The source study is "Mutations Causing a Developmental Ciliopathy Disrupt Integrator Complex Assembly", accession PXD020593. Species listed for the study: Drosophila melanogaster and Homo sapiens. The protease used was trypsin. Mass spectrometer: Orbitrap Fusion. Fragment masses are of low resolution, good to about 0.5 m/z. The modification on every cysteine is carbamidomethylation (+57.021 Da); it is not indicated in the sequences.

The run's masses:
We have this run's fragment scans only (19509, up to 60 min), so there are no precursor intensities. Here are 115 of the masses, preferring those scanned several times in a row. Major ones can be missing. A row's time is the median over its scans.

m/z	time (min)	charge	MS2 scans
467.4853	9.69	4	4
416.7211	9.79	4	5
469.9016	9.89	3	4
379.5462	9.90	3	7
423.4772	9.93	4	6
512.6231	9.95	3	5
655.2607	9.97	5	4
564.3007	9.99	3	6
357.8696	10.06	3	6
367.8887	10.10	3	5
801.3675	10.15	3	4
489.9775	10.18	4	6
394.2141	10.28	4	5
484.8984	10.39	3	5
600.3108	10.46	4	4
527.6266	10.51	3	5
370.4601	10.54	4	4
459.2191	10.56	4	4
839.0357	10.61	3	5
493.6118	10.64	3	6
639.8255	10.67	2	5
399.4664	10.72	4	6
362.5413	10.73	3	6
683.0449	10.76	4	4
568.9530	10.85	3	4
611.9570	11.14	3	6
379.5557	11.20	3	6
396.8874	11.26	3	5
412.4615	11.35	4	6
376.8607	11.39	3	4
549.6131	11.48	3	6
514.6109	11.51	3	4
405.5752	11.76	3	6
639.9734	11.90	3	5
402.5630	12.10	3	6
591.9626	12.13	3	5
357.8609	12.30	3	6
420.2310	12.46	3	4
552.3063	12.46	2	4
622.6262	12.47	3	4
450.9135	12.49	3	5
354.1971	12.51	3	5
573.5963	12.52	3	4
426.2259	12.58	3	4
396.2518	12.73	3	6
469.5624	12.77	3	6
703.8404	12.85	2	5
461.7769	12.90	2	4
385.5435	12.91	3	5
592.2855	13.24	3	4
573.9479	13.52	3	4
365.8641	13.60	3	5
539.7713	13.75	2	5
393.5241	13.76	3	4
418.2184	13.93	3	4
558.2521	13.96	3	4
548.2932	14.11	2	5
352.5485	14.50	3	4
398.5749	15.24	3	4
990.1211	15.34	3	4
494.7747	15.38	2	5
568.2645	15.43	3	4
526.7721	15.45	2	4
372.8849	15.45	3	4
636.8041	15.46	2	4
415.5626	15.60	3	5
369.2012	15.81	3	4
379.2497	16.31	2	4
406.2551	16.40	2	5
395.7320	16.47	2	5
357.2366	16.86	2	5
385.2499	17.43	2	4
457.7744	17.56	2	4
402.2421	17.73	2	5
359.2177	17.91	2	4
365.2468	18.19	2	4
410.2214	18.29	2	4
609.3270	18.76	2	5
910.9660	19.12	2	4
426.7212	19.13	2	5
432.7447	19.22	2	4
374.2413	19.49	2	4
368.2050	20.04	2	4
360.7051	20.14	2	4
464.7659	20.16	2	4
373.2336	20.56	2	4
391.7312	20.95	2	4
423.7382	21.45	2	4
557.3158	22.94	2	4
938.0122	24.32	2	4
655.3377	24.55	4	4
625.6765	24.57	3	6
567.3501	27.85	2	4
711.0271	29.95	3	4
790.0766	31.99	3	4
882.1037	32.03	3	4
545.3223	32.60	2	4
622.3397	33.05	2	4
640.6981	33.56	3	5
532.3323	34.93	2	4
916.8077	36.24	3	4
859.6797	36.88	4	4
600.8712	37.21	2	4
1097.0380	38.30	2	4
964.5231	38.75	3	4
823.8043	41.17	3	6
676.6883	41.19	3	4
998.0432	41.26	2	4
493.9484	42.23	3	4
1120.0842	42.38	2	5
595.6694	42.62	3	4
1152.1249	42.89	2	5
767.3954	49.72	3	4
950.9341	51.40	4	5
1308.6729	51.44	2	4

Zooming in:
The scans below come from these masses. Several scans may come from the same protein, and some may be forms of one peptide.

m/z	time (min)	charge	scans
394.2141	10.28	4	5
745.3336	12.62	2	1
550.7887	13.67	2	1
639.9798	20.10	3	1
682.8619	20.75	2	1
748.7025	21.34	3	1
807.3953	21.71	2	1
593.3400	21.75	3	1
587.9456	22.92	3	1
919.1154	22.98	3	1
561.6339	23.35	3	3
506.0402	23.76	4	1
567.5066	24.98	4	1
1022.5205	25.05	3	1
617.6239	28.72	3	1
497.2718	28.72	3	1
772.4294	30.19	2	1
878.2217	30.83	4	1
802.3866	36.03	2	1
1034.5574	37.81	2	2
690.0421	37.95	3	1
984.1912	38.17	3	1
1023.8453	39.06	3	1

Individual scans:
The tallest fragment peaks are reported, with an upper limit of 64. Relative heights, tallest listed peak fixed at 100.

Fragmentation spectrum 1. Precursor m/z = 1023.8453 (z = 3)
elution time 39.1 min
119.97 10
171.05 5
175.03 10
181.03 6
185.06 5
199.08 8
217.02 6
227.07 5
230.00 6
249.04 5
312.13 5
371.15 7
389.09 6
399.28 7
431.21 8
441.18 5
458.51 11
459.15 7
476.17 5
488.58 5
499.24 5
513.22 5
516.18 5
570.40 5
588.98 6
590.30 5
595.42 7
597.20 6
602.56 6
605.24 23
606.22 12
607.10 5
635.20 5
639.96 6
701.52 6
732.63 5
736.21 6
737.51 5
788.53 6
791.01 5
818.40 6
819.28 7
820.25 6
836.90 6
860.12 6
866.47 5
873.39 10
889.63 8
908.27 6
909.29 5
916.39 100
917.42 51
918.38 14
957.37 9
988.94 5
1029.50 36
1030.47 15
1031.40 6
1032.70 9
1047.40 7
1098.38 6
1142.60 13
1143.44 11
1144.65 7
Peaks accounted for:
y1 +R 175.03
y5 605.24
y8 +PTI 916.39
y9 +I 1029.50
y10 +I 1142.60
b3 +QIE 371.15
b6 +SMF 736.21
b4-NH3 441.18
b10-H2O 1047.40
immonium F 119.97
y5 isotope 606.22
y8 isotope 917.42
y9 isotope 1030.47
y10 isotope 1143.44
Ranking: {"QIESMFGGSQDFVTDDGLIIPTIPAYVR": 0.90}
Source protein: Enhancer of mRNA-decapping protein 3 (Edc3, Q9VVI2, Drosophila melanogaster)

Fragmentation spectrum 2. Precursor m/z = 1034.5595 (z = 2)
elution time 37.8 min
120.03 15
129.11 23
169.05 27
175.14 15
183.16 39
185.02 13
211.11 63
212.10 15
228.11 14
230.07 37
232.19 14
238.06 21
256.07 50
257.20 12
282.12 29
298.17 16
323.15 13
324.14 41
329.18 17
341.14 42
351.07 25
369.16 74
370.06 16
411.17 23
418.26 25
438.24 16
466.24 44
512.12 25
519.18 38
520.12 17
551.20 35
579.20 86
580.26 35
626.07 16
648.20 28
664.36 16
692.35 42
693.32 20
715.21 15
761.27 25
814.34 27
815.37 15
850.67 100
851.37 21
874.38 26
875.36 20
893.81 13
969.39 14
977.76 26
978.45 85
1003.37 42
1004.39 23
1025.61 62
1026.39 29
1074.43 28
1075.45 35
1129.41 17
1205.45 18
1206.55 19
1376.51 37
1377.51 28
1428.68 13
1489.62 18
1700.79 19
Peaks accounted for:
y1 +R 175.14
y2 +G 232.19
y4 +SV 418.26
y5 +T 519.18
y6 +E 648.20
y7 +L 761.27
y8 +L 874.38
y9 +E 1003.37
y10 +A 1074.43
y11 +M 1205.45
y13 +GN 1376.51
y14 +I 1489.62
y16^2+ +PI 850.67
y17^2+ +S 893.81
y19^2+ +PA 978.45
b2 +IP 211.11
b3 +A 282.12
b4 +S 369.16
b5 +P 466.24
b6 +I 579.20
b7 +I 692.35
b4-H2O 351.07
a2 183.16
a4 341.14
a5 438.24
a7 664.36
parent-H2O^2+ 1025.61
b4 isotope 370.06
y5 isotope 520.12
b6 isotope 580.26
b7 isotope 693.32
y9 isotope 1004.39
y13 isotope 1377.51
Ranking: {"IPASPIIGNMAELLETSVGR": 0.99}
Source protein: Titin (clone 1.14, B7Z0I8, Drosophila melanogaster)

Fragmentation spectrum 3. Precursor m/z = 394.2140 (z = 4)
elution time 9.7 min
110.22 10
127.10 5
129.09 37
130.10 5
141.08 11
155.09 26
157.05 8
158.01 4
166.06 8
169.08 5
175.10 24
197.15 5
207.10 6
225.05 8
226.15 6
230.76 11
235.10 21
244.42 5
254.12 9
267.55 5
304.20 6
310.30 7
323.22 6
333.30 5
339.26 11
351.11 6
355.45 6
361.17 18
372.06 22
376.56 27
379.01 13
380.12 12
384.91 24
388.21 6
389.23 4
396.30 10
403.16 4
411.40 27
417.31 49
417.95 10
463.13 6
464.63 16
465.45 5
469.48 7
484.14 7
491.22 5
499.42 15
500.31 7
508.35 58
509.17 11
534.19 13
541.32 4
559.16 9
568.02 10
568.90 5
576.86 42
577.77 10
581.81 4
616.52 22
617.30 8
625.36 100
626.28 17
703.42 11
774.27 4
Peaks accounted for:
y1 +R 175.10
y4 +PYV 534.19
y6^2+ +TR 396.30
y7^2+ +H 464.63
y8^2+ +S 508.35
y9^2+ +H 576.86
y10^2+ +P 625.36
y10^3+ 417.31
y12^2+ +GV 703.42
b2 +AP 169.08
b6 559.16
y10-H2O^2+ 616.52
b6-H2O 541.32
a2 141.08
immonium H 110.22
Ranking: {"APGVPHSHTRPYVR": 0.99}
Source protein: Large ribosomal subunit protein eL18 (RpL18, Q9VS34, Drosophila melanogaster)

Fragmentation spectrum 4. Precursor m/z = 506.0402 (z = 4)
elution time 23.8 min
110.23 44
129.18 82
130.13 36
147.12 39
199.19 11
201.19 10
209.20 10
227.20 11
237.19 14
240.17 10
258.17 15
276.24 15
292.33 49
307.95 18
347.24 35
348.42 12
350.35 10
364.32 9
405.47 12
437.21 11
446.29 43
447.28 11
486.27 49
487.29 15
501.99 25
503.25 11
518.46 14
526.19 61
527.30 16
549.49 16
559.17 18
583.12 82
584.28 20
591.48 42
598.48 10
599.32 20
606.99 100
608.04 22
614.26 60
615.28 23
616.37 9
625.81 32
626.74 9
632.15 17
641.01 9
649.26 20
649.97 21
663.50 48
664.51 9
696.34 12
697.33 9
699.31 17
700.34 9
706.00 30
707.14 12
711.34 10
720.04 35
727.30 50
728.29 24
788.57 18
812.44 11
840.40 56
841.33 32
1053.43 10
Peaks accounted for:
y1 +K 147.12
y2 +E 276.24
y3 +A 347.24
y4 +V 446.29
y5 +H 583.12
y5^2+ 292.33
y6 +I 696.34
y7^2+ +I 405.47
y9 +ED 1053.43
y10^2+ +K 591.48
b4 486.27
b5 +Q 614.26
b5^2+ 307.95
b6 +L 727.30
b6^2+ 364.32
b7 +L 840.40
b9^2+ +KE 549.49
b10^2+ +D 606.99
b11^2+ +I 663.50
b12^2+ +I 720.04
b13^2+ +H 788.57
b13^3+ 526.19
b14^3+ +V 559.17
b16^3+ +AE 625.81
y1-H2O 129.18
y2-H2O 258.17
a7 812.44
immonium H 110.23
y4 isotope 447.28
b4 isotope 487.29
y5 isotope 584.28
b5 isotope 615.28
b6 isotope 728.29
b7 isotope 841.33
Ranking: {"SRIEQLLKEDIIHVAEK": 0.99}
Source protein: FI09619p (Mad1, Q7KND8, Drosophila melanogaster)

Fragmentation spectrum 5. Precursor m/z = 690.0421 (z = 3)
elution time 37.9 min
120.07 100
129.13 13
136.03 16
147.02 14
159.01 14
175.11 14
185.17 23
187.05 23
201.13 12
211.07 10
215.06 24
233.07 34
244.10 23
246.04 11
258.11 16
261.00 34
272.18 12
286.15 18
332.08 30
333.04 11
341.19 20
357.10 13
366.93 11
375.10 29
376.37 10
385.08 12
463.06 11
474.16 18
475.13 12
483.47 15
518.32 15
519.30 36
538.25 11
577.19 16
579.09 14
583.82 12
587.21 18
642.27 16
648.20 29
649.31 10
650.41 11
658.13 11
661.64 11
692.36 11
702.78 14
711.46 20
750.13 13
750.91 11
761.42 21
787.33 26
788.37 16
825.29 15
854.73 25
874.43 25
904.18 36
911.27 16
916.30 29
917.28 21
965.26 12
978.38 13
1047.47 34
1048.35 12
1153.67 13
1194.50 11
The same neutral mass as scan 2, in a different charge state and at about the same time. The peaks in common include that scan's b2, b7, y1, y5, y6, y7, y8 and y19^2+.
Peaks accounted for:
y1 +R 175.11
y5 519.30
y6 +E 648.20
y7 +L 761.42
y8 +L 874.43
y10^2+ +AE 538.25
y19^2+ 978.38
b2 +IP 211.07
b7 692.36
b12 1194.50
y2-NH3 215.06
b11-H2O 1047.47
y6 isotope 649.31
b11-H2O isotope 1048.35
Ranking: {"IPASPIIGNMAELLETSVGR": 0.99}
Source protein: Titin (clone 1.14, B7Z0I8, Drosophila melanogaster)

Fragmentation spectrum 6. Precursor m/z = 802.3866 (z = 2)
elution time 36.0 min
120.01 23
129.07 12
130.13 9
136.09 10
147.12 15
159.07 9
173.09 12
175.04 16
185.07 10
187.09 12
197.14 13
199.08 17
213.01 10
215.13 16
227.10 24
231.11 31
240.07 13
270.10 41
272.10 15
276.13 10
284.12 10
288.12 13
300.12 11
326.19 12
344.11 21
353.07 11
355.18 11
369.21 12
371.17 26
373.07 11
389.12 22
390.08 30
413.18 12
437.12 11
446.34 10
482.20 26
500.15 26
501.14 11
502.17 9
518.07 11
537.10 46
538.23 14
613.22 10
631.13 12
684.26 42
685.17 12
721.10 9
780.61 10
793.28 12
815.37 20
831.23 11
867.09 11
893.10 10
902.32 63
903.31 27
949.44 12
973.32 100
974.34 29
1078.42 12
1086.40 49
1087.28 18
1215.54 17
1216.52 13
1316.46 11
Peaks accounted for:
y1 +K 147.12
y2 +E 276.13
y3 +N 390.08
y4 +F 537.10
y5 +F 684.26
y6 +M 815.37
y7 +S 902.32
y8 +A 973.32
y9 +I 1086.40
y10 +E 1215.54
y11 +T 1316.46
b2 +SS 175.04
b3 +L 288.12
b4 +T 389.12
b5 +E 518.07
b6 +I 631.13
y1-H2O 129.07
y3-NH3 373.07
b3-H2O 270.10
b4-H2O 371.17
b5-H2O 500.15
b6-H2O 613.22
parent-H2O^2+ 793.28
immonium F 120.01
b5-H2O isotope 501.14
y4 isotope 538.23
y5 isotope 685.17
y7 isotope 903.31
y8 isotope 974.34
y9 isotope 1087.28
y10 isotope 1216.52
Ranking: {"SSLTEIASMFFNEK": 0.99}
Source protein: Uncharacterized protein, isoform A (EP2317, Q9VK42, Drosophila melanogaster)

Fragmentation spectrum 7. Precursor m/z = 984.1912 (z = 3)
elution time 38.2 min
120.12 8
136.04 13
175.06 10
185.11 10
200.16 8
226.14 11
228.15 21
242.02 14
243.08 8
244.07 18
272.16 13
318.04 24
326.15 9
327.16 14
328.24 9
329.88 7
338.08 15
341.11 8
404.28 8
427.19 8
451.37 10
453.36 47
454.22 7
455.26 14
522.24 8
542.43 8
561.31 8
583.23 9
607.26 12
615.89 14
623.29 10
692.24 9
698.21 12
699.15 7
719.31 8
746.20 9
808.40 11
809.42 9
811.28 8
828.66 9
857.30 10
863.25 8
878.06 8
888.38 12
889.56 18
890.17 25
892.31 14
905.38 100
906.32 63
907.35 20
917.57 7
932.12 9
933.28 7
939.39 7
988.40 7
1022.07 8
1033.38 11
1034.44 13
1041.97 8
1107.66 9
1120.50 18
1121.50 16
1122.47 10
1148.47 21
Peaks accounted for:
y1 +R 175.06
y2 +Y 338.08
y3^2+ +L 226.14
y6 +PFL 808.40
y7 +P 905.38
y7^2+ 453.36
y8 +Q 1033.38
y9 +S 1120.50
b2 +LN 228.15
b8 892.31
y7-NH3 888.38
immonium F 120.12
immonium Y 136.04
y7 isotope 906.32
y9 isotope 1121.50
Ranking: {"LNTTSFVEPITGSLELQSQPPFLLYR": 0.90}
Source protein: GH04763p (CG11183, Q52KA4, Drosophila melanogaster)

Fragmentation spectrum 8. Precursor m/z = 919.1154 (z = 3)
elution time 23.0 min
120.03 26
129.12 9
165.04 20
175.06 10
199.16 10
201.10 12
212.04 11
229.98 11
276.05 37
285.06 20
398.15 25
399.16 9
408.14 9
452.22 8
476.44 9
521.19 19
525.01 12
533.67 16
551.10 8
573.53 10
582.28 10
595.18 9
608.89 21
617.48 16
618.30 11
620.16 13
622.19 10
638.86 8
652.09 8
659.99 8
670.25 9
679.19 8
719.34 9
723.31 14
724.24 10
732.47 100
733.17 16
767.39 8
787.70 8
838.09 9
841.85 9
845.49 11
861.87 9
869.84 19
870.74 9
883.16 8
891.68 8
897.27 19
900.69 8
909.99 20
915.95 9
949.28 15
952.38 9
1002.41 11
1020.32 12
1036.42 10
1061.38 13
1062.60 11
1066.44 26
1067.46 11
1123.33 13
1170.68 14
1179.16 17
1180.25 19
Peaks accounted for:
y1 +R 175.06
y5 521.19
y6 +V 620.16
y7 +V 719.34
y9 +DD 949.28
y10 +A 1020.32
y11 +C 1180.25
y16^2+ 845.49
b6 551.10
b6^2+ 276.05
b7 +A 622.19
b8 +T 723.31
b10 +TQ 952.38
b11 +N 1066.44
b11^2+ 533.67
b12^2+ +P 582.28
y10-H2O 1002.41
b13-H2O^2+ 608.89
Ranking: {"SVHGVAATTQNPAIIDCADDVVTSSAR": 0.99}
Source protein: Rhea, isoform B (rhea, Q9VSL8, Drosophila melanogaster)

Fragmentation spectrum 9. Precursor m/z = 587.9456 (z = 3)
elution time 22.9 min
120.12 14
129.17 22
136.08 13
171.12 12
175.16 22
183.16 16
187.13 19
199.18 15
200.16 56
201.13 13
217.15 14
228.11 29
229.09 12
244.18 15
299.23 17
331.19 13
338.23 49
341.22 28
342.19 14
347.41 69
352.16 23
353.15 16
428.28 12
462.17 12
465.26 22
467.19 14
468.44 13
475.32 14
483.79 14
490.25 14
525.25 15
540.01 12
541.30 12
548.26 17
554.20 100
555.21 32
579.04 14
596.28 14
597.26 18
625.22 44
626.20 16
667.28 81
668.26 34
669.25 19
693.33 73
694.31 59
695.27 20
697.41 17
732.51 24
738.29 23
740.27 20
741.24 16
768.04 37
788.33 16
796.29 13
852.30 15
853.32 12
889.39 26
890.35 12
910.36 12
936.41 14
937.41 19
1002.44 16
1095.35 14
Peaks accounted for:
y1 +R 175.16
y2 +Y 338.23
y3 +E 467.19
y4 +S 554.20
y5 +L 667.28
y6 +E 796.29
y7 +N 910.36
b3 +DVH 352.16
b4 +L 465.26
b5 +C 625.22
b6 +I 738.29
b7 +N 852.30
b8^2+ +N 483.79
b9^2+ +E 548.26
a2 187.13
a5 597.26
immonium Y 136.08
y4 isotope 555.21
b5 isotope 626.20
y5 isotope 668.26
Ranking: {"DVHLCINNELSEYR": 0.99}
Source protein: FI09619p (Mad1, Q7KND8, Drosophila melanogaster)

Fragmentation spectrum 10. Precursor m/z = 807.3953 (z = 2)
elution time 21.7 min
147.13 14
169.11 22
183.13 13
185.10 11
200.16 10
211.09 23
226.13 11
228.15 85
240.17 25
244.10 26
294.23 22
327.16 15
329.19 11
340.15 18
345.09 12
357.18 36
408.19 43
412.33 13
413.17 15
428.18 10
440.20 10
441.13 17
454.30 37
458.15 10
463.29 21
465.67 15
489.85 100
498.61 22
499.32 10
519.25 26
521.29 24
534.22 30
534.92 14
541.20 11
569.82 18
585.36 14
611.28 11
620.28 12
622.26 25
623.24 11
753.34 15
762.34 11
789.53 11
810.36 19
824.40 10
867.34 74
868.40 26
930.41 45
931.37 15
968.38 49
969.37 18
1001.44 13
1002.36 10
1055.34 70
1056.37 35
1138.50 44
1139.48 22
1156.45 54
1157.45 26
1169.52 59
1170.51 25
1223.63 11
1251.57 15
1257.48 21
Peaks accounted for:
y1 +K 147.13
y2 +F 294.23
y3 +N 408.19
y4 +L 521.29
y5 +T 622.26
y6 +M 753.34
y7 +G 810.36
y8 +G 867.34
y9 +T 968.38
y10 +S 1055.34
y11 +T 1156.45
y12 +T 1257.48
b2 +LN 228.15
b3 +E 357.18
b4 +T 458.15
b2-NH3 211.09
b3-NH3 340.15
b4-H2O 440.20
b4-NH3 441.13
b5-H2O 541.20
a2 200.16
a3 329.19
y5 isotope 623.24
y8 isotope 868.40
y9 isotope 969.37
y10 isotope 1056.37
y11 isotope 1157.45
Ranking: {"LNETTSTGGMTLNFK": 0.99}
Source protein: FI09619p (Mad1, Q7KND8, Drosophila melanogaster)

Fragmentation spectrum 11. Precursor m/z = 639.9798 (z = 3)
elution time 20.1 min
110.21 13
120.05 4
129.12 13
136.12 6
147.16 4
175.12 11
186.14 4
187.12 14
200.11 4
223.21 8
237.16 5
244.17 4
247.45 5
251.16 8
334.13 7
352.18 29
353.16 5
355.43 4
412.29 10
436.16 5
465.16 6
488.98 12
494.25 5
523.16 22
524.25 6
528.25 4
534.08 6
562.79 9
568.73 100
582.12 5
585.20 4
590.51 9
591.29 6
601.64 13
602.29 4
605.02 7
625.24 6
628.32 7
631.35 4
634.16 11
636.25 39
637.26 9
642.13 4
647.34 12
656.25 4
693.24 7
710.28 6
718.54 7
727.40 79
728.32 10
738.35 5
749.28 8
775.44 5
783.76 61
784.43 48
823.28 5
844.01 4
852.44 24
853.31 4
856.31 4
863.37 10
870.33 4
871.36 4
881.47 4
Compared with scan 9, this peptide measures about 156.10 Da heavier. Recurring here: that scan's b3, b4, b5, b6 and y1. Shifted by that mass: scan 9's y2 to 494.25 (y3 here).
Peaks accounted for:
y1 +R 175.12
y3 +YR 494.25
y6^2+ +LSE 412.29
y10^2+ 647.34
y11^2+ +C 727.40
y12^2+ +L 783.76
y12^3+ 523.16
y13^3+ +H 568.73
b3 +DVH 352.18
b4 +L 465.16
b5 +C 625.24
b6 +I 738.35
b10^2+ 605.02
b3-H2O 334.13
b14-H2O^2+ 863.37
a2 187.12
b7 or y13^2+ 852.44
parent-H2O^3+ 634.16
immonium H 110.21
immonium Y 136.12
b3 isotope 353.16
Ranking: {"DVHLCINNELSEYRR": 0.99}
Source protein: FI09619p (Mad1, Q7KND8, Drosophila melanogaster)

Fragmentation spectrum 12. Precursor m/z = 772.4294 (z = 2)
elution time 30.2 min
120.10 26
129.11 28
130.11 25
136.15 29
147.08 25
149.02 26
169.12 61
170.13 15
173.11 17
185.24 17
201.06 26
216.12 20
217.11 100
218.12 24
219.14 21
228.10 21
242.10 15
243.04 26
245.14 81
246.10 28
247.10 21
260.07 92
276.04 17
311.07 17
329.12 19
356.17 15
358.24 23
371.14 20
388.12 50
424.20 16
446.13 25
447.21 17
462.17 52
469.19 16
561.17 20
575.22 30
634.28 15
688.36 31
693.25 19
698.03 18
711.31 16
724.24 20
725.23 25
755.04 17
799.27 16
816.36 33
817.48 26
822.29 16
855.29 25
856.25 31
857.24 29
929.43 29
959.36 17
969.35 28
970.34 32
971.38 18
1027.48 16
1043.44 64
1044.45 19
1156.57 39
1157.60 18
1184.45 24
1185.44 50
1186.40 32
Peaks accounted for:
y1 +K 147.08
y2 +L 260.07
y4 +SD 462.17
y5 +L 575.22
y6 +L 688.36
y7 +Q 816.36
y8 +I 929.43
y9 +N 1043.44
y10 +L 1156.57
b3 +MQQ 388.12
b7 856.25
b8 +L 969.35
y2-H2O 242.10
b6-NH3 711.31
b2-NH3 or y2-NH3 243.04
y9 isotope 1044.45
y10 isotope 1157.60
Ranking: {"MQQLNIQLLSDLK": 0.99}
Source protein: GH04763p (CG11183, Q52KA4, Drosophila melanogaster)

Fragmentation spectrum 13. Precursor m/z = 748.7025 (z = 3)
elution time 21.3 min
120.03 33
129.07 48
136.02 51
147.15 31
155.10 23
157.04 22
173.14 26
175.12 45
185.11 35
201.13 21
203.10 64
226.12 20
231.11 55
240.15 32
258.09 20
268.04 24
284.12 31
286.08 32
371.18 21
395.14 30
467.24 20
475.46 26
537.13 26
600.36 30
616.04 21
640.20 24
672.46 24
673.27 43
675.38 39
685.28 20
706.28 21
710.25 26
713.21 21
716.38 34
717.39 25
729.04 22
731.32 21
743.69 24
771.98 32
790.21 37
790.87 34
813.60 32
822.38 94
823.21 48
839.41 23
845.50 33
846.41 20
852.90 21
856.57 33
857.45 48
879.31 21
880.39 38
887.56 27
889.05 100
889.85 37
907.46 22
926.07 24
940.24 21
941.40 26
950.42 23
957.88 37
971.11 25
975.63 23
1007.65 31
Peaks accounted for: -
Ranking: no peptide assigned

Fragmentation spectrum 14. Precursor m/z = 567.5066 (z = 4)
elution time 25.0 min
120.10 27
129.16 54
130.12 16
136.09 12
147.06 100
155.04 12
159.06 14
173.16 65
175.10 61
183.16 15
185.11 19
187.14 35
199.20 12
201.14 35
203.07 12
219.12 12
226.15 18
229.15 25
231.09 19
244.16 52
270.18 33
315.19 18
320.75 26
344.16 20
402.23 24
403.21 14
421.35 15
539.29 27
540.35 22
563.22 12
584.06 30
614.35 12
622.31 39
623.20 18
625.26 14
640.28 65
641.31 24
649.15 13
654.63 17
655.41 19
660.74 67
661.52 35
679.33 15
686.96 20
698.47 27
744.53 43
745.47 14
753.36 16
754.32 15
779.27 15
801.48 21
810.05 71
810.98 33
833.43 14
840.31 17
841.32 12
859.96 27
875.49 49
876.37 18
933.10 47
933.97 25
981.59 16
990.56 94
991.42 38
Peaks accounted for:
y1 +K 147.06
y2 +P 244.16
y3 +A 315.19
y4 +S 402.23
y5 +H 539.29
y6 +T 640.28
y6^2+ 320.75
y7 +I 753.36
y8 +S 840.31
y12^2+ 686.96
y13^2+ +D 744.53
y14^2+ +M 810.05
y15^2+ +M 875.49
y15^3+ 584.06
y16^2+ +D 933.10
y17^2+ +D 990.56
y17^3+ 660.74
b2 +SS 175.10
b6 649.15
y1-H2O 129.16
y2-H2O 226.15
y17-H2O^2+ 981.59
b3-H2O or y5^2+ 270.18
y16^3+ or y6-H2O 622.31
parent-H2O^4+ 563.22
immonium F 120.10
y6 isotope 641.31
Ranking: {"SSIDDMMDRFNDSITHSAPK": 0.99}
Source protein: FI09619p (Mad1, Q7KND8, Drosophila melanogaster)

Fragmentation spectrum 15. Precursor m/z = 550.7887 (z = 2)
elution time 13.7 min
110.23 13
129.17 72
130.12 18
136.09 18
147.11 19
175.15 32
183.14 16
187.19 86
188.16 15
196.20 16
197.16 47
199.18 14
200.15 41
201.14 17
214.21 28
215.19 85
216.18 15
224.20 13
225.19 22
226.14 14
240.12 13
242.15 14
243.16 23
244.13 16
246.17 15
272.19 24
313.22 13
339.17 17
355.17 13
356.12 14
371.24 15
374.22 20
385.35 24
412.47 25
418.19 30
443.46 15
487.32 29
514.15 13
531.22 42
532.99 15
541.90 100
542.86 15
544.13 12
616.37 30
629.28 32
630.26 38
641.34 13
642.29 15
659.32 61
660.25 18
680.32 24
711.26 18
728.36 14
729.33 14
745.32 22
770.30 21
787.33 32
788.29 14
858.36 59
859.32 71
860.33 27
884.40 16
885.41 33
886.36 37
Peaks accounted for:
y1 +R 175.15
y2 +A 246.17
y3 +Q 374.22
y4 +L 487.32
y5 +E 616.37
y6 +E 745.32
y7 +N 859.32
b2 +QL 242.15
b3 +N 356.12
y6-NH3 728.36
b2-H2O 224.20
b2-NH3 225.19
b3-NH3 339.17
a2 214.21
parent-H2O^2+ 541.90
y7 isotope 860.33
Ranking: {"QLNEELQAR": 0.55, "ELAQQLNER": 0.45}
The fragments do not clearly separate these candidates.
Source protein: FI09619p (Mad1, Q7KND8, Drosophila melanogaster), if the peptide is right

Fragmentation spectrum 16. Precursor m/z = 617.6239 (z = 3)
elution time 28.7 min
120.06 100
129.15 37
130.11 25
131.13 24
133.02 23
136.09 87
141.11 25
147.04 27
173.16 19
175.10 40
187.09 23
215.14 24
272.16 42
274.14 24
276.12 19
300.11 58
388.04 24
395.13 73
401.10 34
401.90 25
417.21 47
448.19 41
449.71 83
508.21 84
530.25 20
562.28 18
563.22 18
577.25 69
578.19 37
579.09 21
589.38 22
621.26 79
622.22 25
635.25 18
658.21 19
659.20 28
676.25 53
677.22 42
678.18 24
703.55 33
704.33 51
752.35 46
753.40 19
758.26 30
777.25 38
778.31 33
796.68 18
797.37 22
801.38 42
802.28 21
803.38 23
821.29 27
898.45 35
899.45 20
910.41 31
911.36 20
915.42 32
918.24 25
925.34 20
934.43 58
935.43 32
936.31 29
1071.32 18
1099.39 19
Peaks accounted for:
y1 +R 175.10
y3 +GY 395.13
y4 +L 508.21
y5 +L 621.26
y6 +M 752.35
y7 +Y 915.42
y12^2+ 797.37
b4 562.28
b8 1099.39
b3-H2O 388.04
b5-H2O 659.20
b6-H2O 758.26
immonium F 120.06
immonium Y 136.09
y5 isotope 622.22
y6 isotope 753.40
Ranking: {"EEFRDVCYMLLGYR": 0.99}
Source protein: FI09619p (Mad1, Q7KND8, Drosophila melanogaster)

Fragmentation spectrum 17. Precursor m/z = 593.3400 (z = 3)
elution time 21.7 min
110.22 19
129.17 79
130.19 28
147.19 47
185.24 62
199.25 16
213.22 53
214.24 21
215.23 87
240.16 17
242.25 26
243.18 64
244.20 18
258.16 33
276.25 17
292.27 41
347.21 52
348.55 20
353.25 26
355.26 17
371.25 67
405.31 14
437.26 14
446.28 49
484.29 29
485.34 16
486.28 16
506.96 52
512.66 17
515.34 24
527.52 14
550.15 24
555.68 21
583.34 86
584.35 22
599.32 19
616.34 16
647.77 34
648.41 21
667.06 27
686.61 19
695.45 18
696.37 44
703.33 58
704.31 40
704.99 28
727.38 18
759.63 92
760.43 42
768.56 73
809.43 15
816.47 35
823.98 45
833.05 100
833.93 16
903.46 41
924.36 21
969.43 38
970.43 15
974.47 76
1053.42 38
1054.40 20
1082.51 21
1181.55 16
Compared with scan 4, this peptide measures about 243.13 Da lighter. The peaks in common include scan 4's y1, y2, y3, y4, y5, y5^2+, y6 and y7^2+. Moved by the same mass, divided by the ion's charge: scan 4's b4 to 243.18 (b2 here), b5 to 371.25 (b3 here), b6 to 484.29 (b4 here), b13^2+ to 667.06 (b11^2+ here).
Peaks accounted for:
y1 +K 147.19
y2 +E 276.25
y3 +A 347.21
y4 +V 446.28
y5 +H 583.34
y5^2+ 292.27
y6 +I 696.37
y7 +I 809.43
y7^2+ 405.31
y9^2+ +ED 527.52
y10 +K 1181.55
y11^2+ +L 647.77
y13^2+ +QL 768.56
y13^3+ 512.66
y14^2+ +E 833.05
y14^3+ 555.68
b2 +IE 243.18
b3 +Q 371.25
b4 +L 484.29
b8 969.43
b9 +I 1082.51
b11^2+ +IH 667.06
b14^2+ +VAE 816.47
y1-H2O 129.17
y12-H2O^2+ 695.45
b3-H2O 353.25
a2 215.23
immonium H 110.22
y5 isotope 584.35
b8 isotope 970.43
Ranking: {"IEQLLKEDIIHVAEK": 0.99}
Source protein: FI09619p (Mad1, Q7KND8, Drosophila melanogaster)

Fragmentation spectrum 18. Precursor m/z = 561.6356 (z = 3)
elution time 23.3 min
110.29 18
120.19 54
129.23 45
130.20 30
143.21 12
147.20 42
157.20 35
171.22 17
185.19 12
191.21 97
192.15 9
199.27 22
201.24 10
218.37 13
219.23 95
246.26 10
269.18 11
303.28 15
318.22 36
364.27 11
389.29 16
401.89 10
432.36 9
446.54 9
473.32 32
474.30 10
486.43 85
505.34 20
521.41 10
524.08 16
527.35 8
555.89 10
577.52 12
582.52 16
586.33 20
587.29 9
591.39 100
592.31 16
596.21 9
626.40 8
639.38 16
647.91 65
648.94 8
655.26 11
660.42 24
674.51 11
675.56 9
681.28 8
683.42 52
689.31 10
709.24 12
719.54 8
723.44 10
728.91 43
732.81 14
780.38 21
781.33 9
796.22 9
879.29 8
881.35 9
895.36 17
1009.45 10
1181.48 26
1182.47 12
Peaks accounted for:
y1 +K 147.20
y2 +V 246.26
y3 +W 432.36
y5 +KE 689.31
y6^2+ +L 401.89
y10^2+ 660.42
y11^2+ +H 728.91
y11^3+ 486.43
y12^3+ +L 524.08
b3 +LLH 364.27
b7 881.35
b10^2+ +LKE 626.40
b11^2+ +W 719.54
y1-H2O 129.23
a2 199.27
parent-H2O^3+ 555.89
immonium H 110.29
Ranking: {"LLHMEQELKEWVK": 0.90}
Source protein: FI09619p (Mad1, Q7KND8, Drosophila melanogaster)

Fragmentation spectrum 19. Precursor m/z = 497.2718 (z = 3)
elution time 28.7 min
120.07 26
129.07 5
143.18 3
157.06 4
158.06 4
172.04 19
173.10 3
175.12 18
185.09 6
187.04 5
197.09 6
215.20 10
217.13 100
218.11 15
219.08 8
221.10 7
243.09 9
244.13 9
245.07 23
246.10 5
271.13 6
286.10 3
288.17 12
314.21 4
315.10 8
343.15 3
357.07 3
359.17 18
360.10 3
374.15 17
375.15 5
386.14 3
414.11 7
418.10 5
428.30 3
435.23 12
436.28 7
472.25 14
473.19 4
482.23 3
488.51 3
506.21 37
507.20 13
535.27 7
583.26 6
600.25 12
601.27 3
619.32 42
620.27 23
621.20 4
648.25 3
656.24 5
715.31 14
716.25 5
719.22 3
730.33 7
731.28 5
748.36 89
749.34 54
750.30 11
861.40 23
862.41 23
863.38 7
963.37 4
Peaks accounted for:
y1 +R 175.12
y2 +L 288.17
y3 +A 359.17
y4 +L 472.25
y5 +Q 600.25
y6 +D 715.31
y8 +TF 963.37
y8^2+ 482.23
b2 +AG 129.07
b4 +GE 315.10
b5 +V 414.11
y1-H2O 157.06
y2-NH3 271.13
y5-NH3 583.26
a5 386.14
immonium F 120.07
y3 isotope 360.10
y5 isotope 601.27
y6 isotope 716.25
Ranking: {"AGGEVLTFDQLALR": 0.99}
Source protein: Large ribosomal subunit protein eL18 (RpL18, Q9VS34, Drosophila melanogaster)

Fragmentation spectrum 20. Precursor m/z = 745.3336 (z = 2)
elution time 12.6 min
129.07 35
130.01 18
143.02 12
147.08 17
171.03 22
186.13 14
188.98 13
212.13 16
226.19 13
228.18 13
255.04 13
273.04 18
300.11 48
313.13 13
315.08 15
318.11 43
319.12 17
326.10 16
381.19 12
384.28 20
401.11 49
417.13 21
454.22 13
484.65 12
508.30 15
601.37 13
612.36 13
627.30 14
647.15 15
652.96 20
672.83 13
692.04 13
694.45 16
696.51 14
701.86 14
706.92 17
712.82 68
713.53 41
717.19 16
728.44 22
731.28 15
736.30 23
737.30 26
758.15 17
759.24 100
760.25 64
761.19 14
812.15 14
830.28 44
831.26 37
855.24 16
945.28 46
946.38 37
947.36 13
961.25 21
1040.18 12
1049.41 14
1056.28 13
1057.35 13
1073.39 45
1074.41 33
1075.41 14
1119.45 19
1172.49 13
Peaks accounted for:
y3 +PER 401.11
y6 +PCT 759.24
y7 +A 830.28
y8 +D 945.28
y9 +Q 1073.39
y10 +V 1172.49
b2 +TS 188.98
b3 +E 318.11
b4 +V 417.13
b7 +QDA 731.28
b2-H2O 171.03
b3-H2O 300.11
parent-H2O^2+ 736.30
y6 isotope 760.25
y9 isotope 1074.41
Ranking: {"TSEVQDAPCTPER": 0.99}
Source protein: Titin (clone 1.14, B7Z0I8, Drosophila melanogaster)

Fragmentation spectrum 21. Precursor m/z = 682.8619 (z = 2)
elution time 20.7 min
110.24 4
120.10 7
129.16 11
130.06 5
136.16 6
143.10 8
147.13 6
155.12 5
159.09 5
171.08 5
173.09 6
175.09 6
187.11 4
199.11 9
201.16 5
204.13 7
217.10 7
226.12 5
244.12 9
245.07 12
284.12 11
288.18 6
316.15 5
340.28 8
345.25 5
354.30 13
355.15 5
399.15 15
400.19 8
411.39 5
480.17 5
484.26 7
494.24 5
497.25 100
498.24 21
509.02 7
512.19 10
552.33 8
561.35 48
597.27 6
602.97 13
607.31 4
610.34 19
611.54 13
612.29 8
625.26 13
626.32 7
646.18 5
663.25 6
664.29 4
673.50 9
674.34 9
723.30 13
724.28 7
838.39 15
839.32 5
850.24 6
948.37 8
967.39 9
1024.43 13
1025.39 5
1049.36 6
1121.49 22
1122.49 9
Peaks accounted for:
y1 +R 175.09
y4 +PAG 400.19
y5 +P 497.25
y6 +L 610.34
y7 +L 723.30
y8 +D 838.39
y9 +E 967.39
y9^2+ 484.26
y10 +G 1024.43
y11 +P 1121.49
y11^2+ 561.35
b2 +AA 143.10
b3 +T 244.12
y5-NH3 480.17
y12-H2O^2+ 602.97
b3-H2O 226.12
y5 isotope 498.24
y7 isotope 724.28
y8 isotope 839.32
y10 isotope 1025.39
y11 isotope 1122.49
Ranking: {"AATPGEDLLPPAGR": 0.99}
Source protein: GH04763p (CG11183, Q52KA4, Drosophila melanogaster)

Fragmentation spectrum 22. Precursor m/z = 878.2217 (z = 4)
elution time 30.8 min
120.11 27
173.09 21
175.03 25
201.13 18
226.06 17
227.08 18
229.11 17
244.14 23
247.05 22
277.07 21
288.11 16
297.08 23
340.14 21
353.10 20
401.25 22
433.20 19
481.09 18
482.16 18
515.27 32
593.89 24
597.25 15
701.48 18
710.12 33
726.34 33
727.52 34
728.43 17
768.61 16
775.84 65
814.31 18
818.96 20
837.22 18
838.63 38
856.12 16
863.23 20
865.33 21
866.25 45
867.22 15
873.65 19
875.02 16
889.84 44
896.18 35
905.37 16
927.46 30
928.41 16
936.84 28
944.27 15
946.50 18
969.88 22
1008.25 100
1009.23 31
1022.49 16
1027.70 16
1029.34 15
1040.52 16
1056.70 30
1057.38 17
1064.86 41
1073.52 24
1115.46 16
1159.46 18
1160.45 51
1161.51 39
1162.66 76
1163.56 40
Peaks accounted for:
y1 +R 175.03
y2 +I 288.11
y3 +L 401.25
y3^2+ 201.13
y4 +N 515.27
y6 +AD 701.48
y7 +L 814.31
y9 +AH 1022.49
y15^2+ 838.63
y18^2+ +PNK 1008.25
y19^2+ +L 1064.86
y19^3+ 710.12
y21^2+ +PV 1162.66
y24^3+ +TLE 889.84
y28^3+ 1027.70
y29^3+ +S 1056.70
b3 +VGS 244.14
b10 944.27
b11 +L 1057.38
b21^2+ 1073.52
b3-H2O 226.06
b7-H2O 597.25
b11-NH3 1040.52
y25^3+ or b10-NH3 927.46
Ranking: {"VGSVSGQDITLEPVLPNKPNVLDDAHLADNLIR": 0.99}
Source protein: Uncharacterized protein, isoform A (EP2317, Q9VK42, Drosophila melanogaster)

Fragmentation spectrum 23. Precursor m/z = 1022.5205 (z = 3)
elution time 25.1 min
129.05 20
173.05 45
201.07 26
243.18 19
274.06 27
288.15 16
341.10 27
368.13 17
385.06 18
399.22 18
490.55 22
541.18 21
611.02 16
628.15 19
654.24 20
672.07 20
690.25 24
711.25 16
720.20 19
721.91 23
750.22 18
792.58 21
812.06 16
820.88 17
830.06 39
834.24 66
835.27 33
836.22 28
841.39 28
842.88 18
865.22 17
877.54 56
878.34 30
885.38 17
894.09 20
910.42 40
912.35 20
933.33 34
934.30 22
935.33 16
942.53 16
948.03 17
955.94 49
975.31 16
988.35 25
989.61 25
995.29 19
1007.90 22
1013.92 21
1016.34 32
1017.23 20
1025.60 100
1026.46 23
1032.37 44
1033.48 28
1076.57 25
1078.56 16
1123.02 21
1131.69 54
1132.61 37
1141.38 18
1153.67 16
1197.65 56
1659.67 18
Peaks accounted for:
y8 910.42
y10 +KD 1153.67
y16^2+ 842.88
y22^2+ 1131.69
y23^2+ +M 1197.65
y28^3+ 955.94
b2 +TV 201.07
b10 1016.34
b22^2+ 1078.56
y1-H2O 129.05
y22-H2O^2+ 1123.02
b4-H2O 341.10
b6-H2O 541.18
b7-H2O 654.24
b20-H2O^2+ 948.03
a2 173.05
y9 or y20^2+ 1025.60
b10 isotope 1017.23
Ranking: {"TVASEALMNVGHTATASASLKDPLTSTTYK": 0.90}
Source protein: a variant or close relative of Titin (clone 1.14, B7Z0I8, Drosophila melanogaster)

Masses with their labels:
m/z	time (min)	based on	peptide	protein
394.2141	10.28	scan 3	APGVPHSHTRPYVR	RpL18
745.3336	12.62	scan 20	TSEVQDAPCTPER	clone 1.14
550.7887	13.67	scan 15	QLNEELQAR (uncertain)	Mad1, if the peptide is right
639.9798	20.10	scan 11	DVHLCINNELSEYRR	Mad1
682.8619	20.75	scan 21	AATPGEDLLPPAGR	GH04763p (Q52KA4)
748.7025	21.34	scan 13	not assigned	-
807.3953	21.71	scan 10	LNETTSTGGMTLNFK	Mad1
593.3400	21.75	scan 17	IEQLLKEDIIHVAEK	Mad1
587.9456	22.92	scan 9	DVHLCINNELSEYR	Mad1
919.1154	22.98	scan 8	SVHGVAATTQNPAIIDCADDVVTSSAR	rhea
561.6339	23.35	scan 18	LLHMEQELKEWVK	Mad1
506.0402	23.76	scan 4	SRIEQLLKEDIIHVAEK	Mad1
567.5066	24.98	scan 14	SSIDDMMDRFNDSITHSAPK	Mad1
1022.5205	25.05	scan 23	TVASEALMNVGHTATASASLKDPLTSTTYK	a variant or close relative of clone 1.14
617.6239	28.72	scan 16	EEFRDVCYMLLGYR	Mad1
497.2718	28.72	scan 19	AGGEVLTFDQLALR	RpL18
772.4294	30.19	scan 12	MQQLNIQLLSDLK	GH04763p (Q52KA4)
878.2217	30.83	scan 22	VGSVSGQDITLEPVLPNKPNVLDDAHLADNLIR	Uncharacterized protein, isoform A (Q9VK42)
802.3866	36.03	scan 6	SSLTEIASMFFNEK	Uncharacterized protein, isoform A (Q9VK42)
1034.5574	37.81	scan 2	IPASPIIGNMAELLETSVGR	clone 1.14
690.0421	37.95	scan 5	IPASPIIGNMAELLETSVGR	clone 1.14
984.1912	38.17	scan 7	LNTTSFVEPITGSLELQSQPPFLLYR	GH04763p (Q52KA4)
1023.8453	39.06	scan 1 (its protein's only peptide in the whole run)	QIESMFGGSQDFVTDDGLIIPTIPAYVR	Edc3 (rests on one peptide)

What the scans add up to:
- Scans 2, 5, 20 and 23: 3 peptides of Titin (clone 1.14, B7Z0I8, Drosophila melanogaster) or of its close relatives.
- Scans 3 and 19: 2 peptides of Large ribosomal subunit protein eL18 (RpL18, Q9VS34, Drosophila melanogaster). These scans cover residues 116-129 and 155-168 of its 188 residues.
- Scans 4, 9, 10, 11, 14, 16, 17 and 18: 8 peptides of FI09619p (Mad1, Q7KND8, Drosophila melanogaster). These scans cover residues 6-25, 184-198, 334-346, 365-381, 597-611 and 639-652 of its 730 residues. Scan 15 may belong here too.
- Scans 6 and 22: 2 peptides of Uncharacterized protein, isoform A (EP2317, Q9VK42, Drosophila melanogaster). These scans cover residues 549-562 and 931-963 of its 2171 residues.
- Scans 7, 12 and 21: 3 peptides of GH04763p (CG11183, Q52KA4, Drosophila melanogaster). These scans cover residues 86-111, 236-249 and 262-274 of its 387 residues.